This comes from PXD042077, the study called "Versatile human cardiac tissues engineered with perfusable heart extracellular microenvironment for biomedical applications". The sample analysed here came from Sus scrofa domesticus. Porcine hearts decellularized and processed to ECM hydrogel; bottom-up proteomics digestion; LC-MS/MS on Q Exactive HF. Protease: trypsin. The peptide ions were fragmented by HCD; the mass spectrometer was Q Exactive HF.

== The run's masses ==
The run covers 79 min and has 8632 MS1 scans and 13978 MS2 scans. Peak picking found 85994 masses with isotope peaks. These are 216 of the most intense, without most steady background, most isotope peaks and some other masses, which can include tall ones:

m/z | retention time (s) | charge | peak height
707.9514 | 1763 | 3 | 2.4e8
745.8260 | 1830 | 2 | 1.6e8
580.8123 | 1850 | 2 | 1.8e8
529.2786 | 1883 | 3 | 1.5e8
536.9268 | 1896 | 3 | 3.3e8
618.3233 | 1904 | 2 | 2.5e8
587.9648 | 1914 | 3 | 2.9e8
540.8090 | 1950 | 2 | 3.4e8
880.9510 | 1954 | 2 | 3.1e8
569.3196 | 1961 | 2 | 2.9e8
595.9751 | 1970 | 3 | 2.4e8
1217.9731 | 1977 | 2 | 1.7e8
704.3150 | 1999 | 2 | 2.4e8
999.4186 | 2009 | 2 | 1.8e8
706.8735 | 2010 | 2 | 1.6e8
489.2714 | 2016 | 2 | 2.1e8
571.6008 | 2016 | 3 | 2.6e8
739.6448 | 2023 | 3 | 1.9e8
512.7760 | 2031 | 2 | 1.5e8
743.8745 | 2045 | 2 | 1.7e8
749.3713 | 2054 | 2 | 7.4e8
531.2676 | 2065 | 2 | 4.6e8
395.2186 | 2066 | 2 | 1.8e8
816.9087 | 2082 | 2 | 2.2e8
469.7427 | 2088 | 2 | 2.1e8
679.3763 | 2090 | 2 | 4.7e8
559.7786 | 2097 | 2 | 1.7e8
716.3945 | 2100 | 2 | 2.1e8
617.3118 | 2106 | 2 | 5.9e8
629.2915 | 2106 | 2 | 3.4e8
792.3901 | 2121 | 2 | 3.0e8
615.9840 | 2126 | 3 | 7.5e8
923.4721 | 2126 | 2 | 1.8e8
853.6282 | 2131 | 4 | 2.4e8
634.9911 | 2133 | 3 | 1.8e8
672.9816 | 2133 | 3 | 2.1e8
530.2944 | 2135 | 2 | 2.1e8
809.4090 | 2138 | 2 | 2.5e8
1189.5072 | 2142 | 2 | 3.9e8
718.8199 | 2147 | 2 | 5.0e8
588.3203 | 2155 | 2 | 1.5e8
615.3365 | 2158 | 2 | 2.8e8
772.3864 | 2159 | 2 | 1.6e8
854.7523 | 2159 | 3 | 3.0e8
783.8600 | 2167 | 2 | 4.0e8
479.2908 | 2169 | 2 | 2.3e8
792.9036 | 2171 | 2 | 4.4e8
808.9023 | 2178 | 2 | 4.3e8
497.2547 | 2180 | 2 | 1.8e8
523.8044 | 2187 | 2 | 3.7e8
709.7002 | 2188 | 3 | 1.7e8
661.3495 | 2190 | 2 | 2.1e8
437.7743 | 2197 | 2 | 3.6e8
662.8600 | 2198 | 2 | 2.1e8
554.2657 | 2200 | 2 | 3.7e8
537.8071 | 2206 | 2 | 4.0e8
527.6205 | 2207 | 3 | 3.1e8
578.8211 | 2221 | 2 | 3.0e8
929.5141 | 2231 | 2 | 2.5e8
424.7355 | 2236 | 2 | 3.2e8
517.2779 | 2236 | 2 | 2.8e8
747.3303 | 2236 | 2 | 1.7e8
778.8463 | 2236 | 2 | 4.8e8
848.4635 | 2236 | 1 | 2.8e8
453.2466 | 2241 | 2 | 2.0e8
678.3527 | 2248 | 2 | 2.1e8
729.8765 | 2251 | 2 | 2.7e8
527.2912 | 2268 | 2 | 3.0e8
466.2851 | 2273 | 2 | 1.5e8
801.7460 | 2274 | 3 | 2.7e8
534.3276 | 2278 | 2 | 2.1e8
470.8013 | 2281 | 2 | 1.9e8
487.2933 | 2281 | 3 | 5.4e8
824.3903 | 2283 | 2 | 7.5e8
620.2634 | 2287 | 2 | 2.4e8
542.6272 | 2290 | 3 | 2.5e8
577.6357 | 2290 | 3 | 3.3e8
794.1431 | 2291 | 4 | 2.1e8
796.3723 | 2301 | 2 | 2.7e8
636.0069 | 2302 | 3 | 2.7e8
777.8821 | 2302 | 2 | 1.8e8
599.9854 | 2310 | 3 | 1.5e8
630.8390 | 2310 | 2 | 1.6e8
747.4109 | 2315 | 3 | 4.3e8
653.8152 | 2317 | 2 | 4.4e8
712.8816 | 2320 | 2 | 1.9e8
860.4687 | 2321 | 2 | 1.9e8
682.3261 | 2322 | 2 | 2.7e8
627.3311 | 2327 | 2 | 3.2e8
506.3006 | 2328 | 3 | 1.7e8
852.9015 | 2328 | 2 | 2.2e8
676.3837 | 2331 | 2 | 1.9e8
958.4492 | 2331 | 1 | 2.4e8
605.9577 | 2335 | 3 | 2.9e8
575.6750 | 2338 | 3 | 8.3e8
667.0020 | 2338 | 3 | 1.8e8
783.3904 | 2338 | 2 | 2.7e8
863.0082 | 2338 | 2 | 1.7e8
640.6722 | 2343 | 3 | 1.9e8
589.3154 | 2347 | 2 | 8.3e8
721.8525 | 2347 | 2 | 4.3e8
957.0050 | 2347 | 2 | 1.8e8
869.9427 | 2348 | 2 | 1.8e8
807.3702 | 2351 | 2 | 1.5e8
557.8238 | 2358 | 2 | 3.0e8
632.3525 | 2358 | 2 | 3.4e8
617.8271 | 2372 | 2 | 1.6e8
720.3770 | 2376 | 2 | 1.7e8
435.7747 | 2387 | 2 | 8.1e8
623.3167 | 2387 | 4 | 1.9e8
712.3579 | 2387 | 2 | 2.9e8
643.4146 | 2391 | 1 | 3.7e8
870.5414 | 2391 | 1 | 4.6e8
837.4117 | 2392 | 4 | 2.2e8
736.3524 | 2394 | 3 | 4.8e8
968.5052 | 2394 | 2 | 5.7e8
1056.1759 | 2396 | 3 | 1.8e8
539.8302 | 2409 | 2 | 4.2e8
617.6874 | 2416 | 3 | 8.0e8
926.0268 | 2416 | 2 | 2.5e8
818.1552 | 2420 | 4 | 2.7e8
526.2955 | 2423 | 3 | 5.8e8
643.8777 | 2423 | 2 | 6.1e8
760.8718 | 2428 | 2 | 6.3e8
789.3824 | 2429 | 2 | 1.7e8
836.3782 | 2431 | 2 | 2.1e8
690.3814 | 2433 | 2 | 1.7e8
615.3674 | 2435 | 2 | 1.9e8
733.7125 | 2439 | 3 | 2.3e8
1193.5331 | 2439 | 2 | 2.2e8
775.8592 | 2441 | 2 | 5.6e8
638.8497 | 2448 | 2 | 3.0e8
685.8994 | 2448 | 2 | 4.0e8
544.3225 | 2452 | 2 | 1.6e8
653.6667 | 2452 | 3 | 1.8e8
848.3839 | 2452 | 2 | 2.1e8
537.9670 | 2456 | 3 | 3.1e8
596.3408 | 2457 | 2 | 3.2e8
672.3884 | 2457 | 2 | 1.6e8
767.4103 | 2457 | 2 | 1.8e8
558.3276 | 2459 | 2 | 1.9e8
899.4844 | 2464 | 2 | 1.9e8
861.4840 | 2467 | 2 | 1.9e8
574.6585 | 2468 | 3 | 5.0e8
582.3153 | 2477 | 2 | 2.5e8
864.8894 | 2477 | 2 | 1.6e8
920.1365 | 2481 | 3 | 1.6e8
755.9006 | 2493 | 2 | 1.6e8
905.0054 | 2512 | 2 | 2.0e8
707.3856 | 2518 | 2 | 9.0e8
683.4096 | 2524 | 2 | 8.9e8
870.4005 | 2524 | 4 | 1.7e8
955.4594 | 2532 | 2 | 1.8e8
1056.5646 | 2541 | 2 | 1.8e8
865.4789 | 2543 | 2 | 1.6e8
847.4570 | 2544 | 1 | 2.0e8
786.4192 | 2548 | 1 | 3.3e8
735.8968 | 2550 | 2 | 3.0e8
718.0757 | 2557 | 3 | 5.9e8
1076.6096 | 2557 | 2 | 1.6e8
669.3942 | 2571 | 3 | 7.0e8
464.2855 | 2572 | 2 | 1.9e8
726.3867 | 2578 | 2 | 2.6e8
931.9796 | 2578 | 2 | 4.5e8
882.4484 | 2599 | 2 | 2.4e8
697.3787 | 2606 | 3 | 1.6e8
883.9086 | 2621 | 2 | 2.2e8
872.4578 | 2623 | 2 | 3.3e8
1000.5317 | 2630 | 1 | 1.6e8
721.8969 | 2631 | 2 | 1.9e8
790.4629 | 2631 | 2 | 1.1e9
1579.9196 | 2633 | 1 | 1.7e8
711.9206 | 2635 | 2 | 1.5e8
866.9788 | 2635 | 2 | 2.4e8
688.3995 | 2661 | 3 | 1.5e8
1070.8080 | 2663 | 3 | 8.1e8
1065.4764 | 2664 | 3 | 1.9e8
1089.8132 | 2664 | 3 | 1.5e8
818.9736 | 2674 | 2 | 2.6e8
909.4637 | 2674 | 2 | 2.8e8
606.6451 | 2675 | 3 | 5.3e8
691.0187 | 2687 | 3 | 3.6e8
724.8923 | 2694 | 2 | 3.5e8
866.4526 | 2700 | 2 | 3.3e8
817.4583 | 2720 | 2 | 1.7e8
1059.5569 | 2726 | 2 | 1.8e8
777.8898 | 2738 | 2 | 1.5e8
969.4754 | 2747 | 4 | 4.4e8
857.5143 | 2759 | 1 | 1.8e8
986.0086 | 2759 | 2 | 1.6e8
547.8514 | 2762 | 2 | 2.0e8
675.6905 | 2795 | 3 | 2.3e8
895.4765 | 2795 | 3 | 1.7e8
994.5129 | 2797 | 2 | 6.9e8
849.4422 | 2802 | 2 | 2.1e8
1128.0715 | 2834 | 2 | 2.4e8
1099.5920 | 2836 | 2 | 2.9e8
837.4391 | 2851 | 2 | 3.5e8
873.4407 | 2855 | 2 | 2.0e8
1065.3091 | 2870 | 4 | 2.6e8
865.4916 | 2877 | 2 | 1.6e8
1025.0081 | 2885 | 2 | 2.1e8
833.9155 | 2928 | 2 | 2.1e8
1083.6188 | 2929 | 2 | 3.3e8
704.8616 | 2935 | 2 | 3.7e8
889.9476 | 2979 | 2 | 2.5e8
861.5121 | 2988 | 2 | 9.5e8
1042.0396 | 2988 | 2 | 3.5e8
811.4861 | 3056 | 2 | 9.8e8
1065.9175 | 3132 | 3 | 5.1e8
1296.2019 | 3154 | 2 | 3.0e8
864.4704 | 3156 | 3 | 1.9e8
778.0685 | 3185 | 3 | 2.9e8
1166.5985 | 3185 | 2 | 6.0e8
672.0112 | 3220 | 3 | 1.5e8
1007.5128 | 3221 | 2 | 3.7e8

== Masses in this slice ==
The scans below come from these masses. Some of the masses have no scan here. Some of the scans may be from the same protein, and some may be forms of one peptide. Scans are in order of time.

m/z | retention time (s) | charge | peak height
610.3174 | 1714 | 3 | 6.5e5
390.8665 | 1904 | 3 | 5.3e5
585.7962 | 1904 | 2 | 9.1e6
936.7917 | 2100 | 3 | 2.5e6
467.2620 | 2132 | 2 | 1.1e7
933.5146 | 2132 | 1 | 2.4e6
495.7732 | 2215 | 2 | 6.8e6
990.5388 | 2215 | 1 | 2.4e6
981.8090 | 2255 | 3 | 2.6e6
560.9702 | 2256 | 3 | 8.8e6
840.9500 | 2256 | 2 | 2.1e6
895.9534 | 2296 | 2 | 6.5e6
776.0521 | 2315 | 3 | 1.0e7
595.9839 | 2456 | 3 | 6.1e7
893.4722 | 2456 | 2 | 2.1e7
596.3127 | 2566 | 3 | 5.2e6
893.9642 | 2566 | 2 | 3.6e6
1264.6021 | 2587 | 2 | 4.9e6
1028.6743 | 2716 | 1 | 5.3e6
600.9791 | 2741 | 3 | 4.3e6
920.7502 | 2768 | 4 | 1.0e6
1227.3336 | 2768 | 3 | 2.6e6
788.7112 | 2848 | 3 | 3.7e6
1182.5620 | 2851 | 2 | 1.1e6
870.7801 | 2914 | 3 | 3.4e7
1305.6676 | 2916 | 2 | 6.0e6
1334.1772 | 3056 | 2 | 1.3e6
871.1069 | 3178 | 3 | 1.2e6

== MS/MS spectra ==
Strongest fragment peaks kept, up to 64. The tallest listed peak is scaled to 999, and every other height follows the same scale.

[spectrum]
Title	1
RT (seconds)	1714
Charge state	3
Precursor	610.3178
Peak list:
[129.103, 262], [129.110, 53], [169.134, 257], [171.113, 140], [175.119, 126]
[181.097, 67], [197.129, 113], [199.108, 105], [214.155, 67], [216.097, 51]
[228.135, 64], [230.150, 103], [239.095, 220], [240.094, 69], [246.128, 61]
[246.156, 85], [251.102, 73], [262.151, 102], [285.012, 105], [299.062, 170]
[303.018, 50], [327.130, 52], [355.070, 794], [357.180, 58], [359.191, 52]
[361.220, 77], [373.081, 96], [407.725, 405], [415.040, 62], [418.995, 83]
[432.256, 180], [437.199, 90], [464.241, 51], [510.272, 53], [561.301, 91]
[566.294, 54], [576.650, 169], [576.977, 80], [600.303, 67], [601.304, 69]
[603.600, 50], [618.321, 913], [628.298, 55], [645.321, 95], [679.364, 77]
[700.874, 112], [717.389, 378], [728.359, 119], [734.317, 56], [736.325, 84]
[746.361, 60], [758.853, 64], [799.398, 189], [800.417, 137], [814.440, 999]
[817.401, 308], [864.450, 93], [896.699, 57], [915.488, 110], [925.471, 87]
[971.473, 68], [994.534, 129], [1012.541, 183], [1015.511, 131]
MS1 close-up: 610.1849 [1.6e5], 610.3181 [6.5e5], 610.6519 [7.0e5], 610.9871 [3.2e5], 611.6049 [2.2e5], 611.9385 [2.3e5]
ID: TKESQATAPTPVGEAVSR 0.99
Source protein: Calpastatin (CAST, P12675)
Identified fragments: 175.12 = y1, 262.15 = y2, 361.22 = y3, 432.26 = y4, 561.30 = y5, 618.32 = y6, 717.39 = y7, 814.44 = y8, 407.73 = y8++, 915.49 = y9, 1012.54 = y10, 864.45 = y17++, 230.15 = b2, 359.19 = b3, 645.32 = b6, 746.36 = b7, 817.40 = b8, 1015.51 = b10, 994.53 = y10-H2O, 628.30 = b6-NH3, 728.36 = b7-H2O, 799.40 = b8-H2O, 169.13 = internal-PV-CO, 171.11 = internal-AV, 181.10 = internal-PT-H2O, 197.13 = internal-PV, 199.11 = internal-PT, 216.10 = internal-SQ, 357.18 = internal-VGEA

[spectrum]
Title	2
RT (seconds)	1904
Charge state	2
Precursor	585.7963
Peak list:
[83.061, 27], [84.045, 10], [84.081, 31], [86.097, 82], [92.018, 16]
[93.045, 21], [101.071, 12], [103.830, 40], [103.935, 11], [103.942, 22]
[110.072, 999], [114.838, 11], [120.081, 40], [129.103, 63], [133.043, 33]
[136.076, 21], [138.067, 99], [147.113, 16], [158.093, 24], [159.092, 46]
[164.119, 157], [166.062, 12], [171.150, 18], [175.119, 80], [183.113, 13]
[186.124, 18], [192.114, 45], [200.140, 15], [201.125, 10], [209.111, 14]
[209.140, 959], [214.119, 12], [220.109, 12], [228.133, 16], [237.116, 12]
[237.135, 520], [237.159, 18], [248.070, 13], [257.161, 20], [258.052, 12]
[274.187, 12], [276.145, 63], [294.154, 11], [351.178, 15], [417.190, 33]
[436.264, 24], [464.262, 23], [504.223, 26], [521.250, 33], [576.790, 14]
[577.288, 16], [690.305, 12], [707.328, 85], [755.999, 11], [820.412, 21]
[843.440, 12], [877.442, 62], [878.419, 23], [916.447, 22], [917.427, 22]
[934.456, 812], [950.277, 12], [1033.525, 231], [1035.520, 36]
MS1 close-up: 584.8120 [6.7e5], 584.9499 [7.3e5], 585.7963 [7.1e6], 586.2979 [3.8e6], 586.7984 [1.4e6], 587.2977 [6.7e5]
ID: HVGGLWSC(+57.02)VR 0.99
Source protein: EMILIN-2 (EMILIN2, A0A8D0YT50)
Identified fragments: 175.12 = y1, 274.19 = y2, 521.25 = y4, 707.33 = y5, 820.41 = y6, 877.44 = y7, 934.46 = y8, 1033.53 = y9, 237.14 = b2, 294.15 = b3, 351.18 = b4, 464.26 = b5, 158.09 = y1-NH3, 257.16 = y2-NH3, 417.19 = y3-NH3, 504.22 = y4-NH3, 690.31 = y5-NH3, 916.45 = y8-H2O, 917.43 = y8-NH3, 276.15 = b3-H2O, 209.14 = a2, 436.26 = a5, 576.79 = precursor-H2O++, 577.29 = precursor-NH3++, 214.12 = internal-VGG, 228.13 = internal-GGL, 248.07 = internal-SC(+57.02), 86.10 = L/I immonium, 110.07 = H immonium, 133.04 = C(cam) immonium, 159.09 = W immonium

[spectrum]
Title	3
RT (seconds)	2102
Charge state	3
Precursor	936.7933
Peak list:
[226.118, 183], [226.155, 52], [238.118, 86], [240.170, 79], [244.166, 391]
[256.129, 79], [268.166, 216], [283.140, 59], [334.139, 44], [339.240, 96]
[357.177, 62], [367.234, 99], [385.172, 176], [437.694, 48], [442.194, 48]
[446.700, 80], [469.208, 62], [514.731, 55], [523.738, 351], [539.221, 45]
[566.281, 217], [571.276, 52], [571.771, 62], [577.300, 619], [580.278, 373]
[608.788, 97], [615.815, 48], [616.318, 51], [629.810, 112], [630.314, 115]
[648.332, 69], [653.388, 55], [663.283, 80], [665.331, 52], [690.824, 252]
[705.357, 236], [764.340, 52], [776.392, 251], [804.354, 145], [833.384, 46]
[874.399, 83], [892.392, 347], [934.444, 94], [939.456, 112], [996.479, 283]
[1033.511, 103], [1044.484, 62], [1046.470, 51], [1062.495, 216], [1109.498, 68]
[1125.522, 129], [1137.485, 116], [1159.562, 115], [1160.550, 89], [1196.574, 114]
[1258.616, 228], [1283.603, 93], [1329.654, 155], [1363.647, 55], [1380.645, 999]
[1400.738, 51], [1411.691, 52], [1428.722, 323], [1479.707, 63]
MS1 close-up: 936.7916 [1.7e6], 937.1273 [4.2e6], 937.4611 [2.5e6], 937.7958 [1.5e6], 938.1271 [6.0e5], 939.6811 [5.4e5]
ID: GLPQGADGHTQPGLVPSAEGYAGAP(+15.99)GYPK 0.70
Source protein: EMILIN-2 (EMILIN2, A0A8D0YT50), if the peptide is right
Identified fragments: 244.17 = y2, 577.30 = y5, 648.33 = y6, 705.36 = y7, 776.39 = y8, 939.46 = y9, 996.48 = y10, 1125.52 = y11, 1380.65 = y14, 690.82 = y14++, 1479.71 = y15, 268.17 = b3, 833.38 = b9, 934.44 = b10, 1062.50 = b11, 580.28 = b12++, 608.79 = b13++, 1329.65 = b14, 665.33 = b14++, 1428.72 = b15, 226.16 = y2-H2O, 1044.48 = b11-H2O, 571.28 = b12-H2O++, 571.77 = b12-NH3++, 1411.69 = b15-NH3, 240.17 = a3, 226.12 = internal-PQ, 238.12 = internal-PSA-H2O, 256.13 = internal-PSA, 283.14 = internal-PQG, 334.14 = internal-P(+15.99)GY, 367.23 = internal-PGLV, 385.17 = internal-PSAE, 442.19 = internal-PSAEG, 469.21 = internal-PQGAD

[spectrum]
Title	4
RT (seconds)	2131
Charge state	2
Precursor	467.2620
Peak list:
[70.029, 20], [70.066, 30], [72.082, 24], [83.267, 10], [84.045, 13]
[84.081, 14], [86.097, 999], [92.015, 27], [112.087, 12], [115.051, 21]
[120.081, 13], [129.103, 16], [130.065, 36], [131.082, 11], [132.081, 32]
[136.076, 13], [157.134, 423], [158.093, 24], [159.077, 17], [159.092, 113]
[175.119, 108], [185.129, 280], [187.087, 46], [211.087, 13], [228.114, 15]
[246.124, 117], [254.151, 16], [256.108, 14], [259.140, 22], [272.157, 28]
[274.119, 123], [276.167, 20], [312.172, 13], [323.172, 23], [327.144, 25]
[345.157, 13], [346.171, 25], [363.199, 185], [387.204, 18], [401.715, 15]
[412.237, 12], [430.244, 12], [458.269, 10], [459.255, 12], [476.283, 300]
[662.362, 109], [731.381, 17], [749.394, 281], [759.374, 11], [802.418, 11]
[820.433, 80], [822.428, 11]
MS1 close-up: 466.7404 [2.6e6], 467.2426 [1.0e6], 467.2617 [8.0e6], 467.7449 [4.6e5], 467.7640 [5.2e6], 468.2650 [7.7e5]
ID: LASWLSTR 0.99
Source protein: EMILIN-2 (EMILIN2, A0A8D0YT50)
Identified fragments: 175.12 = y1, 276.17 = y2, 363.20 = y3, 476.28 = y4, 662.36 = y5, 749.39 = y6, 820.43 = y7, 185.13 = b2, 272.16 = b3, 158.09 = y1-NH3, 259.14 = y2-NH3, 346.17 = y3-NH3, 458.27 = y4-H2O, 459.26 = y4-NH3, 323.17 = y5-NH3++, 731.38 = y6-H2O, 802.42 = y7-H2O, 401.72 = y7-H2O++, 254.15 = b3-H2O, 157.13 = a2, 131.08 = internal-AS-CO, 159.08 = internal-AS, 246.12 = internal-SW-CO, 256.11 = internal-SW-H2O, 274.12 = internal-SW, 327.14 = internal-ASW-H2O, 345.16 = internal-ASW, 387.20 = internal-SWL, 86.10 = L/I immonium, 112.09 = R-NH3 immonium, 159.09 = W immonium

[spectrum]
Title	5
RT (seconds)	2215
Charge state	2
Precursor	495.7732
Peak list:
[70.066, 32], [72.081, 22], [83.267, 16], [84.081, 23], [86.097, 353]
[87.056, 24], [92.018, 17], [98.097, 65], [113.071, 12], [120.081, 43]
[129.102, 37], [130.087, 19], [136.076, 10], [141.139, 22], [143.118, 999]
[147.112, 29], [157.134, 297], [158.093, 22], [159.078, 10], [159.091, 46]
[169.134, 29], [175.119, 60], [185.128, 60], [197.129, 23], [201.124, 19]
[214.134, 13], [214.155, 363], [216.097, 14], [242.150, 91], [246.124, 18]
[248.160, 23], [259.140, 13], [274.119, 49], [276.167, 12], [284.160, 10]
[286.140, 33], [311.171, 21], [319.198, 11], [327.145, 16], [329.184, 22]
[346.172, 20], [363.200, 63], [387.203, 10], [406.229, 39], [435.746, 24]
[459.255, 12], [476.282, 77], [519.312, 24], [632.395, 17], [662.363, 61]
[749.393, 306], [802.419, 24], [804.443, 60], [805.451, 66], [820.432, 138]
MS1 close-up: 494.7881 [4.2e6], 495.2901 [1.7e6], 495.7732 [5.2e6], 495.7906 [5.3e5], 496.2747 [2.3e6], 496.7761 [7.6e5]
Compared with scan 4, the neutral mass is about 57.02 Da heavier. Recurring here: that scan's y1, y2, y3, y4, y5, y6 and y7. Shifted by that mass: scan 4's b2 to 242.15, b3 to 329.18.
ID: (+57.02)-LASWLSTR 0.90
Source protein: EMILIN-2 (EMILIN2, A0A8D0YT50)
Identified fragments: 175.12 = y1, 276.17 = y2, 363.20 = y3, 476.28 = y4, 662.36 = y5, 749.39 = y6, 820.43 = y7, 242.15 = b2, 329.18 = b3, 158.09 = y1-NH3, 259.14 = y2-NH3, 346.17 = y3-NH3, 459.26 = y4-NH3, 802.42 = y7-H2O, 311.17 = b3-H2O, 143.12 = a1, 214.16 = a2, 159.08 = internal-AS, 201.12 = internal-LS, 246.12 = internal-SW-CO, 274.12 = internal-SW, 387.20 = internal-SWL, 86.10 = L/I immonium, 159.09 = W immonium

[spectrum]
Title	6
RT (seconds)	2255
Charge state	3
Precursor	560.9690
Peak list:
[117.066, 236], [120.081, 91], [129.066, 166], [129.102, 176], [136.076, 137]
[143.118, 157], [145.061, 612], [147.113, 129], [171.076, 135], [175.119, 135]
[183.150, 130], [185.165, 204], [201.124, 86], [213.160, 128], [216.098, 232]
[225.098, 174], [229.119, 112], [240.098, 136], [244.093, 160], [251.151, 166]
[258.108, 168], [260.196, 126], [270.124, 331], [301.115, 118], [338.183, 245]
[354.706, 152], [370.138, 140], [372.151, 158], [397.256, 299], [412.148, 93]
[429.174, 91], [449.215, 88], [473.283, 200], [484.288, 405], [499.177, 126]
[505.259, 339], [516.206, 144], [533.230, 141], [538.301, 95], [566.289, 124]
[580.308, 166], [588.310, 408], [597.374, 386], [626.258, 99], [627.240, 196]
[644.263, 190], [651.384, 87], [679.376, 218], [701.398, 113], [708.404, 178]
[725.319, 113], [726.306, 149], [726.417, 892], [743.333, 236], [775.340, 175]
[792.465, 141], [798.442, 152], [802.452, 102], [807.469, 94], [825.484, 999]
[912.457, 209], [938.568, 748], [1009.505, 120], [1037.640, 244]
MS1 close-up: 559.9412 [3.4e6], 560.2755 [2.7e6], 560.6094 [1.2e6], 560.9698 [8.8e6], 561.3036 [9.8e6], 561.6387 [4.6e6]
ID: SGAGNEQVLVELSHLK 0.99
Source protein: EMILIN-2 (EMILIN2, A0A8D0YT50)
Identified fragments: 147.11 = y1, 260.20 = y2, 397.26 = y3, 484.29 = y4, 597.37 = y5, 726.42 = y6, 825.48 = y7, 938.57 = y8, 1037.64 = y9, 145.06 = b2, 216.10 = b3, 516.21 = b6, 644.26 = b7, 743.33 = b8, 129.10 = y1-H2O, 708.40 = y6-H2O, 354.71 = y6-H2O++, 807.47 = y7-H2O, 370.14 = b5-NH3, 499.18 = b6-NH3, 626.26 = b7-H2O, 627.24 = b7-NH3, 725.32 = b8-H2O, 726.31 = b8-NH3, 117.07 = a2, 129.07 = internal-GA, 185.17 = internal-VL-CO, 201.12 = internal-LS, 213.16 = internal-VL, 225.10 = internal-SH, 229.12 = internal-VE, 240.10 = internal-EQ-H2O, 244.09 = internal-NE, 251.15 = internal-HL, 258.11 = internal-EQ, 301.12 = internal-GNE, 338.18 = internal-LSH, 372.15 = internal-NEQ, 429.17 = internal-GNEQ

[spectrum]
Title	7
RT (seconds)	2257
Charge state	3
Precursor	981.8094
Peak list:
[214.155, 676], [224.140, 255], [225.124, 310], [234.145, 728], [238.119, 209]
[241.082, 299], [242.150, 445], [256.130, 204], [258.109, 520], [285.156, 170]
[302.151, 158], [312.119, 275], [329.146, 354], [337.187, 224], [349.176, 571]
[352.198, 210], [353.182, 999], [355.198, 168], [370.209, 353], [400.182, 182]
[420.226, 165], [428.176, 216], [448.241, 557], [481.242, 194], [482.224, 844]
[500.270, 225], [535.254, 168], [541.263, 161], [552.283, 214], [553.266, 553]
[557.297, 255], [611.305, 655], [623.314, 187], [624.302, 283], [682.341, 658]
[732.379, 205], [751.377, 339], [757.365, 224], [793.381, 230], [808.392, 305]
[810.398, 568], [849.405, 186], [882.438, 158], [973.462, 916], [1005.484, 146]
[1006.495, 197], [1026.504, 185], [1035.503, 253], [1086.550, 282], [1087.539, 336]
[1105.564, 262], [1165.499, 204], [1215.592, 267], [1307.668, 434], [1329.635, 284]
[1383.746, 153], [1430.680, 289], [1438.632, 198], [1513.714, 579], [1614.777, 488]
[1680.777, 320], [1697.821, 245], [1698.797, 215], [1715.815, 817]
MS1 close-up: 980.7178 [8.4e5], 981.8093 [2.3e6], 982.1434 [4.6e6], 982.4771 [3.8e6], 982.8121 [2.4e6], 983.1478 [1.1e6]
ID: none found

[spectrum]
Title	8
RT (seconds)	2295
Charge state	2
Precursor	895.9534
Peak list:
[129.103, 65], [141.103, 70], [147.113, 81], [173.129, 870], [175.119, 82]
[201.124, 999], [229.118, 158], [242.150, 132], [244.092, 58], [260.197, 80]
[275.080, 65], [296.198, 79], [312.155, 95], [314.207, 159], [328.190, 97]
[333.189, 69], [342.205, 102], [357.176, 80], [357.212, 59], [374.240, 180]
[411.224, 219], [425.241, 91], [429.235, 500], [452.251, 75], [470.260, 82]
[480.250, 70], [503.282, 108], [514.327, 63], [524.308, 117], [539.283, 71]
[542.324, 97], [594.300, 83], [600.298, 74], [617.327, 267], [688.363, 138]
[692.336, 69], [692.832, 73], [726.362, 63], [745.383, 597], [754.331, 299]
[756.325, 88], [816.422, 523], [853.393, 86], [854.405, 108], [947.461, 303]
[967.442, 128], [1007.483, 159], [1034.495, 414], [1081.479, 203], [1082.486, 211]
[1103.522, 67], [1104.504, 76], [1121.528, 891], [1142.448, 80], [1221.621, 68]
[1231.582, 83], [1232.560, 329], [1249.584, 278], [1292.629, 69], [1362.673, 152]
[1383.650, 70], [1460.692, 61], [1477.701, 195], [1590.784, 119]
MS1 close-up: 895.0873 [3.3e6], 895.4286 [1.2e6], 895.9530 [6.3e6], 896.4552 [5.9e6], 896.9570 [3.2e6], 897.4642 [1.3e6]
ID: TVLDLQSSMAGANENLK 0.99
Source protein: EMILIN-2 (EMILIN2, A0A8D0YT50)
Identified fragments: 147.11 = y1, 260.20 = y2, 374.24 = y3, 503.28 = y4, 617.33 = y5, 688.36 = y6, 745.38 = y7, 816.42 = y8, 947.46 = y9, 1034.50 = y10, 1121.53 = y11, 1249.58 = y12, 1362.67 = y13, 1477.70 = y14, 1590.78 = y15, 201.12 = b2, 314.21 = b3, 429.24 = b4, 542.32 = b5, 129.10 = y1-H2O, 357.21 = y3-NH3, 600.30 = y5-NH3, 1104.50 = y11-NH3, 1231.58 = y12-H2O, 1232.56 = y12-NH3, 296.20 = b3-H2O, 411.22 = b4-H2O, 524.31 = b5-H2O, 173.13 = a2, 514.33 = a5, 229.12 = internal-LD, 242.15 = internal-LQ, 244.09 = internal-NE, 328.19 = internal-VLD, 342.21 = internal-LDL, 357.18 = internal-DLQ, 470.26 = internal-LDLQ

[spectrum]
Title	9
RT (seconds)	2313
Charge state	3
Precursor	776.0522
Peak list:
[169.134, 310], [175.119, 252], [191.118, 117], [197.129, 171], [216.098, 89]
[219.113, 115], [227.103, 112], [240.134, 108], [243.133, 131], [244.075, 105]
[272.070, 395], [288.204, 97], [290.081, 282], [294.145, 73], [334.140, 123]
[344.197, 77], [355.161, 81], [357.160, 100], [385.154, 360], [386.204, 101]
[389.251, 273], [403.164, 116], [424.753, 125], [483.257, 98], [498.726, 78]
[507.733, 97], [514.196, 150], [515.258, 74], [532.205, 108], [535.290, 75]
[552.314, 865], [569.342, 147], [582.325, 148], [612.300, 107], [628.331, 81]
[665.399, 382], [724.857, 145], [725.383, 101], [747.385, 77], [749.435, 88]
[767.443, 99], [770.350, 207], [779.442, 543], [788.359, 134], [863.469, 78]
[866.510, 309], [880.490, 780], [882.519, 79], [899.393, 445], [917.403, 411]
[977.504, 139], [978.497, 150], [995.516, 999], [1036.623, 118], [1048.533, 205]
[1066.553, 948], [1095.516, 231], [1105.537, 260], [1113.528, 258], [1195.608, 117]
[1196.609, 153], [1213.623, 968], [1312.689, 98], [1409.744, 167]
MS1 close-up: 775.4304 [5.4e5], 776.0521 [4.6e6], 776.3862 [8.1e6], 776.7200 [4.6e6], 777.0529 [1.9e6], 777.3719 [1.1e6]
ID: EC(+57.02)LEKQEPVFADTNIYTLR 0.99
Source protein: [histone H3]-lysine(4) N-trimethyltransferase (A0A4X1W4Q5)
Identified fragments: 175.12 = y1, 288.20 = y2, 389.25 = y3, 552.31 = y4, 665.40 = y5, 779.44 = y6, 880.49 = y7, 995.52 = y8, 1066.55 = y9, 1213.62 = y10, 1312.69 = y11, 1409.74 = y12, 290.08 = b2, 403.16 = b3, 532.21 = b4, 788.36 = b6, 917.40 = b7, 507.73 = b8++, 1113.53 = b9, 535.29 = y4-NH3, 863.47 = y7-NH3, 977.50 = y8-H2O, 978.50 = y8-NH3, 1195.61 = y10-H2O, 272.07 = b2-H2O, 385.15 = b3-H2O, 514.20 = b4-H2O, 770.35 = b6-H2O, 899.39 = b7-H2O, 498.73 = b8-H2O++, 1095.52 = b9-H2O, 169.13 = internal-PV-CO, 191.12 = internal-FA-CO, 197.13 = internal-PV, 216.10 = internal-TN, 219.11 = internal-FA, 227.10 = internal-EP, 243.13 = internal-LE, 334.14 = internal-FAD, 344.20 = internal-PVF, 355.16 = internal-QEP, 386.20 = internal-EKQ, 483.26 = internal-KQEP, 1196.61 = y10-H2O iso1

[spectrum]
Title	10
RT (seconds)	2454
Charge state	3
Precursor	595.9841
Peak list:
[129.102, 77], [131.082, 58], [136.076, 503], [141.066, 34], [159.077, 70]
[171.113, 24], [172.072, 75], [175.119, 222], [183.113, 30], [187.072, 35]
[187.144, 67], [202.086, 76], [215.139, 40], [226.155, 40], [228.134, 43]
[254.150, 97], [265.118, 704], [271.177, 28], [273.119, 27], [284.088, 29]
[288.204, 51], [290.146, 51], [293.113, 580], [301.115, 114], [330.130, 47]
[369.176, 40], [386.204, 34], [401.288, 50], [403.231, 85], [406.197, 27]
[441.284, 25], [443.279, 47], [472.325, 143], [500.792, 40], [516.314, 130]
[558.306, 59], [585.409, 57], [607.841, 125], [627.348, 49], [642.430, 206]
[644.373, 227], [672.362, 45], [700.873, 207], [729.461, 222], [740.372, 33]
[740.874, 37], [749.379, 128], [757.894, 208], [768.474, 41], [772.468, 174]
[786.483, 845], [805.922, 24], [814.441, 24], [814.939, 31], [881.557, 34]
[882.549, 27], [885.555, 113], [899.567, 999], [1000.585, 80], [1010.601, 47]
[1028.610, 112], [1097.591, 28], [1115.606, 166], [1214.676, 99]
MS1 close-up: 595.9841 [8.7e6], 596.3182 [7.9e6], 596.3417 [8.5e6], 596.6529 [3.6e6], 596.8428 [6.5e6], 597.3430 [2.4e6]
ID: GTINGEVDDLKQLLDR 0.99
Source protein: EMILIN-2 (EMILIN2, A0A8D0YT50)
Identified fragments: 175.12 = y1, 290.15 = y2, 403.23 = y3, 516.31 = y4, 644.37 = y5, 772.47 = y6, 885.56 = y7, 443.28 = y7++, 1000.59 = y8, 500.79 = y8++, 1115.61 = y9, 558.31 = y9++, 1214.68 = y10, 607.84 = y10++, 672.36 = y11++, 700.87 = y12++, 757.89 = y13++, 814.44 = y14++, 159.08 = b2, 386.20 = b4, 273.12 = y2-NH3, 627.35 = y5-NH3, 1097.59 = y9-H2O, 749.38 = y13-NH3++, 805.92 = y14-NH3++, 141.07 = b2-H2O, 254.15 = b3-H2O, 369.18 = b4-NH3, 131.08 = a2, 301.12 = internal-NGE, 330.13 = internal-VDD, 814.94 = y14++ iso1
Further peaks fit a co-eluting peptide: YELGSGLAILR, 2+, precursor 596.34. Ions: 288.20 = y2, 293.11 = b2, 401.29 = y3, 406.20 = b3, 472.33 = y4, 585.41 = y5, 642.43 = y6, 729.46 = y7, 786.48 = y8, 899.57 = y9, 1028.61 = y10

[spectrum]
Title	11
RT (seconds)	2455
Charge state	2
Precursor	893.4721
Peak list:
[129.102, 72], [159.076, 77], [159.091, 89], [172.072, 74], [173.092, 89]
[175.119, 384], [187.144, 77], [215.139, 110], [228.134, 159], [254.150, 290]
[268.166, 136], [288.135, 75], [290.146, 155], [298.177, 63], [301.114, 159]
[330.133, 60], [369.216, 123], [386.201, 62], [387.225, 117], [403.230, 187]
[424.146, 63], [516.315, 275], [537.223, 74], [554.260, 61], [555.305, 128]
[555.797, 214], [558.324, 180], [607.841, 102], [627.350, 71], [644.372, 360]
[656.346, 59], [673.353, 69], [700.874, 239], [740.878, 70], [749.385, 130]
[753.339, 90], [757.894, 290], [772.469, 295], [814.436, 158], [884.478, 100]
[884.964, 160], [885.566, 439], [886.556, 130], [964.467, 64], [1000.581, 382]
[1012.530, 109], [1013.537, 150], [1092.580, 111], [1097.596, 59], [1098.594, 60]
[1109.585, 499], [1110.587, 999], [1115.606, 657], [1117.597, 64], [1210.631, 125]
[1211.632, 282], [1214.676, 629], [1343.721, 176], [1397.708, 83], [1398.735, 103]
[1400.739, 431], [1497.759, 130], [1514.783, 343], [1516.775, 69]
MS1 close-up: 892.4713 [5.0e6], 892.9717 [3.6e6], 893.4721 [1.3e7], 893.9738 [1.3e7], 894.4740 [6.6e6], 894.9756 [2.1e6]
The same neutral mass as scan 10, in a different charge state and at about the same time. Recurring here: scan 10's y6, y8, y9, y10, y10++, y12++, y13++ and y14++.
ID: GTINGEVDDLKQLLDR 0.99
Source protein: EMILIN-2 (EMILIN2, A0A8D0YT50)
Identified fragments: 175.12 = y1, 290.15 = y2, 403.23 = y3, 516.32 = y4, 644.37 = y5, 772.47 = y6, 1000.58 = y8, 1115.61 = y9, 1214.68 = y10, 607.84 = y10++, 1343.72 = y11, 1400.74 = y12, 700.87 = y12++, 1514.78 = y13, 757.89 = y13++, 814.44 = y14++, 159.08 = b2, 386.20 = b4, 627.35 = y5-NH3, 1097.60 = y9-H2O, 1497.76 = y13-NH3, 749.39 = y13-NH3++, 254.15 = b3-H2O, 554.26 = b6-H2O, 884.96 = precursor-NH3++, 172.07 = internal-NG, 187.14 = internal-TI-CO, 215.14 = internal-TI, 228.13 = internal-IN, 301.11 = internal-NGE, 330.13 = internal-VDD, 1098.59 = y9-H2O iso1
Further peaks fit a co-eluting peptide: ATLTWTPPLEDGGSPIK, 2+, precursor 891.97. Ions: 173.09 = b2, 387.23 = b4, 558.32 = y6, 673.35 = y7, 1012.53 = y10, 1109.59 = y11, 1110.59 = b10, 1210.63 = y12

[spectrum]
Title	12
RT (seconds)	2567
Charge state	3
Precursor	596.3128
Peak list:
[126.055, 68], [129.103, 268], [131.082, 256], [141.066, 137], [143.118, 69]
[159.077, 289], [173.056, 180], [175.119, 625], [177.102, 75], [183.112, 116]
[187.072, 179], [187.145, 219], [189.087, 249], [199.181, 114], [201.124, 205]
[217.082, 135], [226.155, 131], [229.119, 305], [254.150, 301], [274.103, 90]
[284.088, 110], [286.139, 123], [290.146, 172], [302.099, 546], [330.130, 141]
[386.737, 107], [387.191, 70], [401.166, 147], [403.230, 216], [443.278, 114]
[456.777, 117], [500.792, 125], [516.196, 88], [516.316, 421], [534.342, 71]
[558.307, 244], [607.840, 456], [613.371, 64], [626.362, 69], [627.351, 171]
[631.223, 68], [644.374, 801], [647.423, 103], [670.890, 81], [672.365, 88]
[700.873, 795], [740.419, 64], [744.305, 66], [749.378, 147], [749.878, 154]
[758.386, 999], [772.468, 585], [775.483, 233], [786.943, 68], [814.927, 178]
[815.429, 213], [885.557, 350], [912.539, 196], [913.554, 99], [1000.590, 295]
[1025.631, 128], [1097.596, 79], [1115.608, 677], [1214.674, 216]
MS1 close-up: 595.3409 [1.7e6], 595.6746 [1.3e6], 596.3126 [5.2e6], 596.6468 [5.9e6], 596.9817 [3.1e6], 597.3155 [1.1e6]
Compared with scan 10, this peptide measures about 0.99 Da heavier. Shared peaks include scan 10's y8, y8++, y9, y9++, y10, y10++, y11++ and y12++. Moved by the same mass, divided by the ion's charge: that scan's b4 to 387.19, y13++ to 758.39, y14++ to 814.93.
ID: GTIN(+0.98)GEVDDLKQLLDR 0.99
Source protein: EMILIN-2 (EMILIN2, A0A8D0YT50)
Identified fragments: 175.12 = y1, 290.15 = y2, 403.23 = y3, 516.32 = y4, 644.37 = y5, 772.47 = y6, 386.74 = y6++, 885.56 = y7, 443.28 = y7++, 1000.59 = y8, 500.79 = y8++, 1115.61 = y9, 558.31 = y9++, 1214.67 = y10, 607.84 = y10++, 672.37 = y11++, 700.87 = y12++, 758.39 = y13++, 814.93 = y14++, 159.08 = b2, 387.19 = b4, 626.36 = y5-H2O, 627.35 = y5-NH3, 1097.60 = y9-H2O, 749.38 = y13-H2O++, 749.88 = y13-NH3++, 141.07 = b2-H2O, 254.15 = b3-H2O, 131.08 = a2, 173.06 = internal-N(+0.98)G, 187.07 = internal-GE, 201.12 = internal-IN(+0.98)-CO, 229.12 = internal-IN(+0.98), 284.09 = internal-N(+0.98)GE-H2O, 286.14 = internal-IN(+0.98)G, 302.10 = internal-N(+0.98)GE, 330.13 = internal-VDD, 401.17 = internal-N(+0.98)GEV, 815.43 = y14++ iso1

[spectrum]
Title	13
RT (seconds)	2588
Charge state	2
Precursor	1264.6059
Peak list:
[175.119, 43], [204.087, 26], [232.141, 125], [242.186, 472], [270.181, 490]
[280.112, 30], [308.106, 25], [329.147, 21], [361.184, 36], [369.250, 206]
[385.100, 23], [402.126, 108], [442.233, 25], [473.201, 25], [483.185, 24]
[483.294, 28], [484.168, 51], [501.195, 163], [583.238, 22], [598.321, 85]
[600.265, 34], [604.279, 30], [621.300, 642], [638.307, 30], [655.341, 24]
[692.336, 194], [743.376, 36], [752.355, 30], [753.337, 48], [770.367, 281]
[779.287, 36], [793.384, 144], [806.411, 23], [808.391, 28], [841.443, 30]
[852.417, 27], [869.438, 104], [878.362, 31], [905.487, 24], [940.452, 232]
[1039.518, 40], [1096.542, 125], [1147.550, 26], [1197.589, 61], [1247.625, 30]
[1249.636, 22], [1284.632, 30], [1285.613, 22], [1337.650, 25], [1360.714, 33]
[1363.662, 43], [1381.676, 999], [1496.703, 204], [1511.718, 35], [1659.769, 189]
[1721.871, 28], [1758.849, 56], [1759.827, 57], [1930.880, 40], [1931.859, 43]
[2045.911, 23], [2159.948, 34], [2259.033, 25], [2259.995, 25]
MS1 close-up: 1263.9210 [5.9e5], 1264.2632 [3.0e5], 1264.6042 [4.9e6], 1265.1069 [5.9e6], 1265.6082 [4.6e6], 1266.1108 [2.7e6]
ID: (+57.02)-VLVNDGDVYDPSTGVFTAPYEGR 0.65
Source protein: EMILIN-2 (EMILIN2, A0A8D0YT50), if the peptide is right
Identified fragments: 175.12 = y1, 232.14 = y2, 361.18 = y3, 621.30 = y5, 692.34 = y6, 793.38 = y7, 940.45 = y8, 1039.52 = y9, 1096.54 = y10, 1197.59 = y11, 1284.63 = y12, 1381.68 = y13, 1496.70 = y14, 1659.77 = y15, 1758.85 = y16, 1930.88 = y18, 2045.91 = y19, 2159.95 = y20, 2259.03 = y21, 270.18 = b2, 369.25 = b3, 483.29 = b4, 598.32 = b5, 655.34 = b6, 770.37 = b7, 869.44 = b8, 604.28 = y5-NH3, 1363.66 = y13-H2O, 752.36 = b7-H2O, 753.34 = b7-NH3, 852.42 = b8-NH3, 242.19 = a2, 841.44 = a8, 329.15 = internal-VND, 402.13 = internal-NDGD, 442.23 = internal-LVND

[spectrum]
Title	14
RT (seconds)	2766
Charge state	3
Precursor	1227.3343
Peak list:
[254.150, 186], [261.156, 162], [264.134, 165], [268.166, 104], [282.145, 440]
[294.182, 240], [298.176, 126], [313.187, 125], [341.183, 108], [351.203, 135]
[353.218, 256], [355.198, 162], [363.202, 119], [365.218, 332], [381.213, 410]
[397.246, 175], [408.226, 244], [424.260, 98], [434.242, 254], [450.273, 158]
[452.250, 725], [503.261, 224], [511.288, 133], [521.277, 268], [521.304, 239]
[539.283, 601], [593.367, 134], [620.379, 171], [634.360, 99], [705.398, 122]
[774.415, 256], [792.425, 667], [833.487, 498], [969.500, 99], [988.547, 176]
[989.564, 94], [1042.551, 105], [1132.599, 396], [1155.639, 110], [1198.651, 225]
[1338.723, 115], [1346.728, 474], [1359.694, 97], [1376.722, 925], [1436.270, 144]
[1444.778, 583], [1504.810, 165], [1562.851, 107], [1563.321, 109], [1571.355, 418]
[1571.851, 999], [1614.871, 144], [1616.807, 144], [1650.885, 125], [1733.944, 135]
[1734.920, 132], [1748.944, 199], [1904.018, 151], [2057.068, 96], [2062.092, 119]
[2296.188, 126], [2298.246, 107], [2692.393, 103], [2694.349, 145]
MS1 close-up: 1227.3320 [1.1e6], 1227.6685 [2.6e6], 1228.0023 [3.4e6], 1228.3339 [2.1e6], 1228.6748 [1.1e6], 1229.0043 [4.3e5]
ID: SPPVASPGVPVPSLVSFSAGLTQKPFPSDGGVVLFNK 0.99
Source protein: EMILIN-2 (EMILIN2, A0A8D0YT50)
Identified fragments: 261.16 = y2, 408.23 = y3, 521.30 = y4, 620.38 = y5, 833.49 = y8, 1132.60 = y11, 1376.72 = y13, 1504.81 = y14, 1733.94 = y16, 1904.02 = y18, 2062.09 = y20, 2296.19 = y22, 1346.73 = y26++, 1444.78 = y28++, 1571.36 = y31++, 1614.87 = y32++, 282.15 = b3, 381.21 = b4, 452.25 = b5, 539.28 = b6, 792.43 = b9, 988.55 = b11, 1359.69 = y13-NH3, 1436.27 = y28-NH3++, 1562.85 = y31-NH3++, 264.13 = b3-H2O, 363.20 = b4-H2O, 434.24 = b5-H2O, 521.28 = b6-H2O, 774.42 = b9-H2O, 254.15 = a3, 353.22 = a4, 511.29 = a6, 268.17 = internal-PVA, 294.18 = internal-PPV, 298.18 = internal-PSL, 313.19 = internal-GGVV, 341.18 = internal-SPGV, 351.20 = internal-PGVP, 355.20 = internal-PVAS, 365.22 = internal-PPVA, 397.25 = internal-VPSL, 450.27 = internal-PGVPV, 593.37 = internal-PVPSLV, 1571.85 = y31++ iso1

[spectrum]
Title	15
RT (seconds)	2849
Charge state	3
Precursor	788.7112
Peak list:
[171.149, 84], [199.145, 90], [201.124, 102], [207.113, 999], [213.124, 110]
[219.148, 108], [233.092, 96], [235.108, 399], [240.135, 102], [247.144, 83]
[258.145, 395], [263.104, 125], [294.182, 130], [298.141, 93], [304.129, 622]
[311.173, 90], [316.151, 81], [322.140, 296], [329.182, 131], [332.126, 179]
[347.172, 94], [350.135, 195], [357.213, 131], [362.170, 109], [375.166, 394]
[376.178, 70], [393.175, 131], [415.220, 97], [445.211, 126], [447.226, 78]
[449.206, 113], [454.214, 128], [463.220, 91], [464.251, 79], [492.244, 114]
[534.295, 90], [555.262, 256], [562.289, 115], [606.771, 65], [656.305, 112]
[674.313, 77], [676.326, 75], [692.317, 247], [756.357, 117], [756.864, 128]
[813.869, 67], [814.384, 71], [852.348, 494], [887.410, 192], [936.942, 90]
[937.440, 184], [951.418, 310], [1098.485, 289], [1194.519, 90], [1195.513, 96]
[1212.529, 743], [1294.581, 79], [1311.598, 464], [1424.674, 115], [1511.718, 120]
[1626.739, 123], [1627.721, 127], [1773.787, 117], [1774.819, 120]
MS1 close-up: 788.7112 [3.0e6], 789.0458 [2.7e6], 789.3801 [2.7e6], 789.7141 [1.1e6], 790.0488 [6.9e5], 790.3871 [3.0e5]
ID: AYSAVVFDSLVNFVC(+57.02)HTC(+57.02)FK 0.99
Source protein: [histone H3]-lysine(4) N-trimethyltransferase (A0A4X1W4Q5)
Identified fragments: 294.18 = y2, 454.21 = y3, 555.26 = y4, 692.32 = y5, 852.35 = y6, 951.42 = y7, 1098.49 = y8, 1212.53 = y9, 606.77 = y9++, 1311.60 = y10, 656.31 = y10++, 1424.67 = y11, 1511.72 = y12, 756.36 = y12++, 1626.74 = y13, 813.87 = y13++, 1773.79 = y14, 887.41 = y14++, 936.94 = y15++, 235.11 = b2, 322.14 = b3, 393.18 = b4, 492.24 = b5, 674.31 = y5-H2O, 1194.52 = y9-H2O, 1195.51 = y9-NH3, 1294.58 = y10-NH3, 304.13 = b3-H2O, 375.17 = b4-H2O, 207.11 = a2, 464.25 = a5, 171.15 = internal-VV-CO, 199.15 = internal-VV, 201.12 = internal-SL, 219.15 = internal-VF-CO, 240.14 = internal-SAV-H2O, 247.14 = internal-VF, 258.15 = internal-SAV, 263.10 = internal-FD, 298.14 = internal-DSL-H2O, 316.15 = internal-DSL, 332.13 = internal-FDS-H2O, 350.14 = internal-FDS, 357.21 = internal-SAVV, 362.17 = internal-VFD, 415.22 = internal-DSLV, 449.21 = internal-VFDS, 463.22 = internal-FDSL, 756.86 = y12++ iso1, 937.44 = y15++ iso1

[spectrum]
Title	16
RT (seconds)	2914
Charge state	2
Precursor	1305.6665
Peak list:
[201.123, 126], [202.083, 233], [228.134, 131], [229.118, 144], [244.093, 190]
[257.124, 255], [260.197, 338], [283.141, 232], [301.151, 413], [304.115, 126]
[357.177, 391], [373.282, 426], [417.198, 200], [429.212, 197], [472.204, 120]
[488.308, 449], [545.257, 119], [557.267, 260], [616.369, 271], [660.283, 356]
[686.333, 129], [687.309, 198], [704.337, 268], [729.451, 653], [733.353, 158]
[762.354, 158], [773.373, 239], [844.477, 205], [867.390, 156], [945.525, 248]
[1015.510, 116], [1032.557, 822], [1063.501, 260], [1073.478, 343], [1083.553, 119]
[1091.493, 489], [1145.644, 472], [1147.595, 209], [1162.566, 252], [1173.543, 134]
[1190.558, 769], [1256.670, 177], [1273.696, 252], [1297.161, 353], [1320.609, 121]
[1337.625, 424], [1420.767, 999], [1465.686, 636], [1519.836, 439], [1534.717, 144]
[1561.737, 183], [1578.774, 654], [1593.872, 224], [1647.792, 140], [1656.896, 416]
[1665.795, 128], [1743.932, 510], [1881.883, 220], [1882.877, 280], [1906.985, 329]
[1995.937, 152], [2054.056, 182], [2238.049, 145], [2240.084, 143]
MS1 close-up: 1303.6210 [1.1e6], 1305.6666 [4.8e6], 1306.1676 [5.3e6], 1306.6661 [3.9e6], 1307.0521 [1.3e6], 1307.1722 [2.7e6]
ID: NSVQQFYSHVFQISTDLQDLIK 0.99
Source protein: EMILIN-2 (EMILIN2, A0A8D0YT50)
Identified fragments: 260.20 = y2, 373.28 = y3, 488.31 = y4, 616.37 = y5, 729.45 = y6, 844.48 = y7, 945.53 = y8, 1032.56 = y9, 1145.64 = y10, 1273.70 = y11, 1420.77 = y12, 1519.84 = y13, 1656.90 = y14, 1743.93 = y15, 1906.99 = y16, 2054.06 = y17, 202.08 = b2, 301.15 = b3, 429.21 = b4, 557.27 = b5, 704.34 = b6, 1091.49 = b9, 1190.56 = b10, 1337.63 = b11, 1465.69 = b12, 733.35 = b12++, 1578.77 = b13, 1665.80 = b14, 1881.88 = b16, 2238.05 = b19, 1256.67 = y11-NH3, 283.14 = b3-H2O, 686.33 = b6-H2O, 687.31 = b6-NH3, 1073.48 = b9-H2O, 1173.54 = b10-NH3, 1320.61 = b11-NH3, 1561.74 = b13-NH3, 1647.79 = b14-H2O, 1063.50 = a9, 1162.57 = a10, 1297.16 = precursor-NH3++, 201.12 = internal-IS, 228.13 = internal-VQ, 229.12 = internal-DL, 244.09 = internal-QD, 257.12 = internal-QQ, 304.12 = internal-STD, 357.18 = internal-DLQ, 417.20 = internal-ISTD, 472.20 = internal-DLQD, 1882.88 = b16 iso1

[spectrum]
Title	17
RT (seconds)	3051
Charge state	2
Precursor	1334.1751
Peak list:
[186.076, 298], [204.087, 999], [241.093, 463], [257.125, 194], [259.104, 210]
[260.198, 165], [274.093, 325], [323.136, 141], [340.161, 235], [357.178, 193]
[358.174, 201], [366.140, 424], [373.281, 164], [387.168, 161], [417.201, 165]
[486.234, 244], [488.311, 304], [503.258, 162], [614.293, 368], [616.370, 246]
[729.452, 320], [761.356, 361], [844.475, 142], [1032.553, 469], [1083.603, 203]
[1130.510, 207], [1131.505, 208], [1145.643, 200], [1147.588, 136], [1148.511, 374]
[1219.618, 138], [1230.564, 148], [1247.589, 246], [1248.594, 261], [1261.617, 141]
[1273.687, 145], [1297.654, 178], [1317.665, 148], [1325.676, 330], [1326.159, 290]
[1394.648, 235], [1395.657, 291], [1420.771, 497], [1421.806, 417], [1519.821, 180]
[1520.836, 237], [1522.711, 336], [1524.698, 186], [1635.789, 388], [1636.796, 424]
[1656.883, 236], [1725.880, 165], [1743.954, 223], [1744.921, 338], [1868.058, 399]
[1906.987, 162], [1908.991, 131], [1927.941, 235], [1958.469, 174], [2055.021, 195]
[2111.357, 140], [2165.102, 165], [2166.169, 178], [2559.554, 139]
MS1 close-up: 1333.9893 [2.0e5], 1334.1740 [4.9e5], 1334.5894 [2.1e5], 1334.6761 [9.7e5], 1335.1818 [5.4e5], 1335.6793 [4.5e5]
Compared with scan 16, the neutral mass is about 57.02 Da heavier. Recurring here: that scan's y9, y10, y11, y12, y13, y14, y15 and y16. Shifted by that mass: that scan's b2 to 259.10, b3 to 358.17, b4 to 486.23, b5 to 614.29, b6 to 761.36.
ID: (+57.02)-NSVQQFYSHVFQISTDLQDLIK 0.75
Source protein: EMILIN-2 (EMILIN2, A0A8D0YT50), if the peptide is right
Identified fragments: 260.20 = y2, 373.28 = y3, 488.31 = y4, 616.37 = y5, 729.45 = y6, 844.48 = y7, 1032.55 = y9, 1145.64 = y10, 1273.69 = y11, 1420.77 = y12, 1519.82 = y13, 1656.88 = y14, 1743.95 = y15, 1906.99 = y16, 259.10 = b2, 358.17 = b3, 486.23 = b4, 614.29 = b5, 761.36 = b6, 1148.51 = b9, 1247.59 = b10, 1394.65 = b11, 1522.71 = b12, 1635.79 = b13, 2165.10 = y18-NH3, 241.09 = b2-H2O, 340.16 = b3-H2O, 1130.51 = b9-H2O, 1131.51 = b9-NH3, 1230.56 = b10-NH3, 1325.68 = precursor-NH3++, 257.13 = internal-QQ, 357.18 = internal-DLQ, 417.20 = internal-ISTD, 503.26 = internal-VQQF, 1248.59 = b10 iso1, 1395.66 = b11 iso1, 1520.84 = y13 iso1, 1636.80 = b13 iso1

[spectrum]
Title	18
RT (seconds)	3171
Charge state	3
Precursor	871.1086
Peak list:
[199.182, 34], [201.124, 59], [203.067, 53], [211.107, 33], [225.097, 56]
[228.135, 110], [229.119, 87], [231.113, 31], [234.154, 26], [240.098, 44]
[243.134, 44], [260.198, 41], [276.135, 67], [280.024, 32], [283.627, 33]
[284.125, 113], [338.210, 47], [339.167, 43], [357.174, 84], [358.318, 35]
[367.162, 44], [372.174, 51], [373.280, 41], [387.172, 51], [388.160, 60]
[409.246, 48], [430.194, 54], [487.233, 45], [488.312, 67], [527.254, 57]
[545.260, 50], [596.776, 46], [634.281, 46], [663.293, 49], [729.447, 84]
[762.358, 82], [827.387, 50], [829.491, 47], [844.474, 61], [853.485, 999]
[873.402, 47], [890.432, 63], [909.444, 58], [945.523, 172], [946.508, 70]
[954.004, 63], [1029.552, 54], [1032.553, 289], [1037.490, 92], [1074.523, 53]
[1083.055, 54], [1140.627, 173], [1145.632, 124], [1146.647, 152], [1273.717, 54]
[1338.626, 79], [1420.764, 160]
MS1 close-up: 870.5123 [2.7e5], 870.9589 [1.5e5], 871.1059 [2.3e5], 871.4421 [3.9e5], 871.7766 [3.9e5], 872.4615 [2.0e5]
Compared with scan 16, this peptide measures about 0.99 Da heavier. Recurring here: that scan's y4, y6, y7, y8, y9, y10, y11 and y12. Shifted by that mass: that scan's b2 to 203.07, b4 to 430.19, b11 to 1338.63.
ID: N(+0.98)SVQQFYSHVFQISTDLQDLIK 0.95
Source protein: EMILIN-2 (EMILIN2, A0A8D0YT50)
Identified fragments: 260.20 = y2, 373.28 = y3, 488.31 = y4, 729.45 = y6, 844.47 = y7, 945.52 = y8, 1032.55 = y9, 1145.63 = y10, 1273.72 = y11, 1420.76 = y12, 954.00 = y16++, 203.07 = b2, 430.19 = b4, 1338.63 = b11, 1083.06 = y18-NH3++, 284.13 = b3-H2O, 357.17 = internal-DLQ, 388.16 = internal-YSH, 487.23 = internal-YSHV

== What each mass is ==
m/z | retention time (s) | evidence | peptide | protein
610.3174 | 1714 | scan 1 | TKESQATAPTPVGEAVSR | CAST
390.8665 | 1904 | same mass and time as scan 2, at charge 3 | HVGGLWSC(+57.02)VR | EMILIN2
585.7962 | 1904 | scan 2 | HVGGLWSC(+57.02)VR | EMILIN2
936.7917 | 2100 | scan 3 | GLPQGADGHTQPGLVPSAEGYAGAP(+15.99)GYPK (uncertain) | EMILIN2, if the peptide is right
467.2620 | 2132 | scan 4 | LASWLSTR | EMILIN2
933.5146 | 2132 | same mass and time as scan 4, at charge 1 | LASWLSTR | EMILIN2
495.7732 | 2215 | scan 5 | (+57.02)-LASWLSTR | EMILIN2
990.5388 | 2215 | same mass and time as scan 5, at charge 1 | (+57.02)-LASWLSTR | EMILIN2
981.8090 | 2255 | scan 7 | not assigned | -
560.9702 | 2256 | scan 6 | SGAGNEQVLVELSHLK | EMILIN2
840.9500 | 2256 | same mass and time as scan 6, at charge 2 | SGAGNEQVLVELSHLK | EMILIN2
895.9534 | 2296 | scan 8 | TVLDLQSSMAGANENLK | EMILIN2
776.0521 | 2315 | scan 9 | EC(+57.02)LEKQEPVFADTNIYTLR | [histone H3]-lysine(4) N-trimethyltransferase (A0A4X1W4Q5)
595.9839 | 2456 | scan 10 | GTINGEVDDLKQLLDR | EMILIN2
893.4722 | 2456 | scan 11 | GTINGEVDDLKQLLDR | EMILIN2
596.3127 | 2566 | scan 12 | GTIN(+0.98)GEVDDLKQLLDR | EMILIN2
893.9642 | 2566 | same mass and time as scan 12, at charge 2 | GTIN(+0.98)GEVDDLKQLLDR | EMILIN2
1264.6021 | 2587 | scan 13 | (+57.02)-VLVNDGDVYDPSTGVFTAPYEGR (uncertain) | EMILIN2, if the peptide is right
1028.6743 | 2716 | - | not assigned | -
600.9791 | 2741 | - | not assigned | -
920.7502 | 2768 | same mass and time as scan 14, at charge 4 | SPPVASPGVPVPSLVSFSAGLTQKPFPSDGGVVLFNK | EMILIN2
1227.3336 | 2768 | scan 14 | SPPVASPGVPVPSLVSFSAGLTQKPFPSDGGVVLFNK | EMILIN2
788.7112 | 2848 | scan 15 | AYSAVVFDSLVNFVC(+57.02)HTC(+57.02)FK | [histone H3]-lysine(4) N-trimethyltransferase (A0A4X1W4Q5)
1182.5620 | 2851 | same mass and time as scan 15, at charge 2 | AYSAVVFDSLVNFVC(+57.02)HTC(+57.02)FK | [histone H3]-lysine(4) N-trimethyltransferase (A0A4X1W4Q5)
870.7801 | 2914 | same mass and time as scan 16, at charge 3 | NSVQQFYSHVFQISTDLQDLIK | EMILIN2
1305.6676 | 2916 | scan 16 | NSVQQFYSHVFQISTDLQDLIK | EMILIN2
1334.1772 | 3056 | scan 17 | (+57.02)-NSVQQFYSHVFQISTDLQDLIK (uncertain) | EMILIN2, if the peptide is right
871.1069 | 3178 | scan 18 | N(+0.98)SVQQFYSHVFQISTDLQDLIK | EMILIN2

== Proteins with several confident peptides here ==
- Scans 2, 4, 5, 6, 8, 10, 11, 12, 14, 16 and 18: 7 peptides of EMILIN-2 (EMILIN2, A0A8D0YT50). These scans cover residues 197-213, 224-231, 479-494, 529-544, 733-742, 760-781 and 917-953 of its 1078 residues. Scans 3, 13 and 17 may belong here too.
- Scans 9 and 15: 2 peptides of [histone H3]-lysine(4) N-trimethyltransferase (A0A4X1W4Q5). These scans cover residues 38-57 and 334-352 of its 490 residues.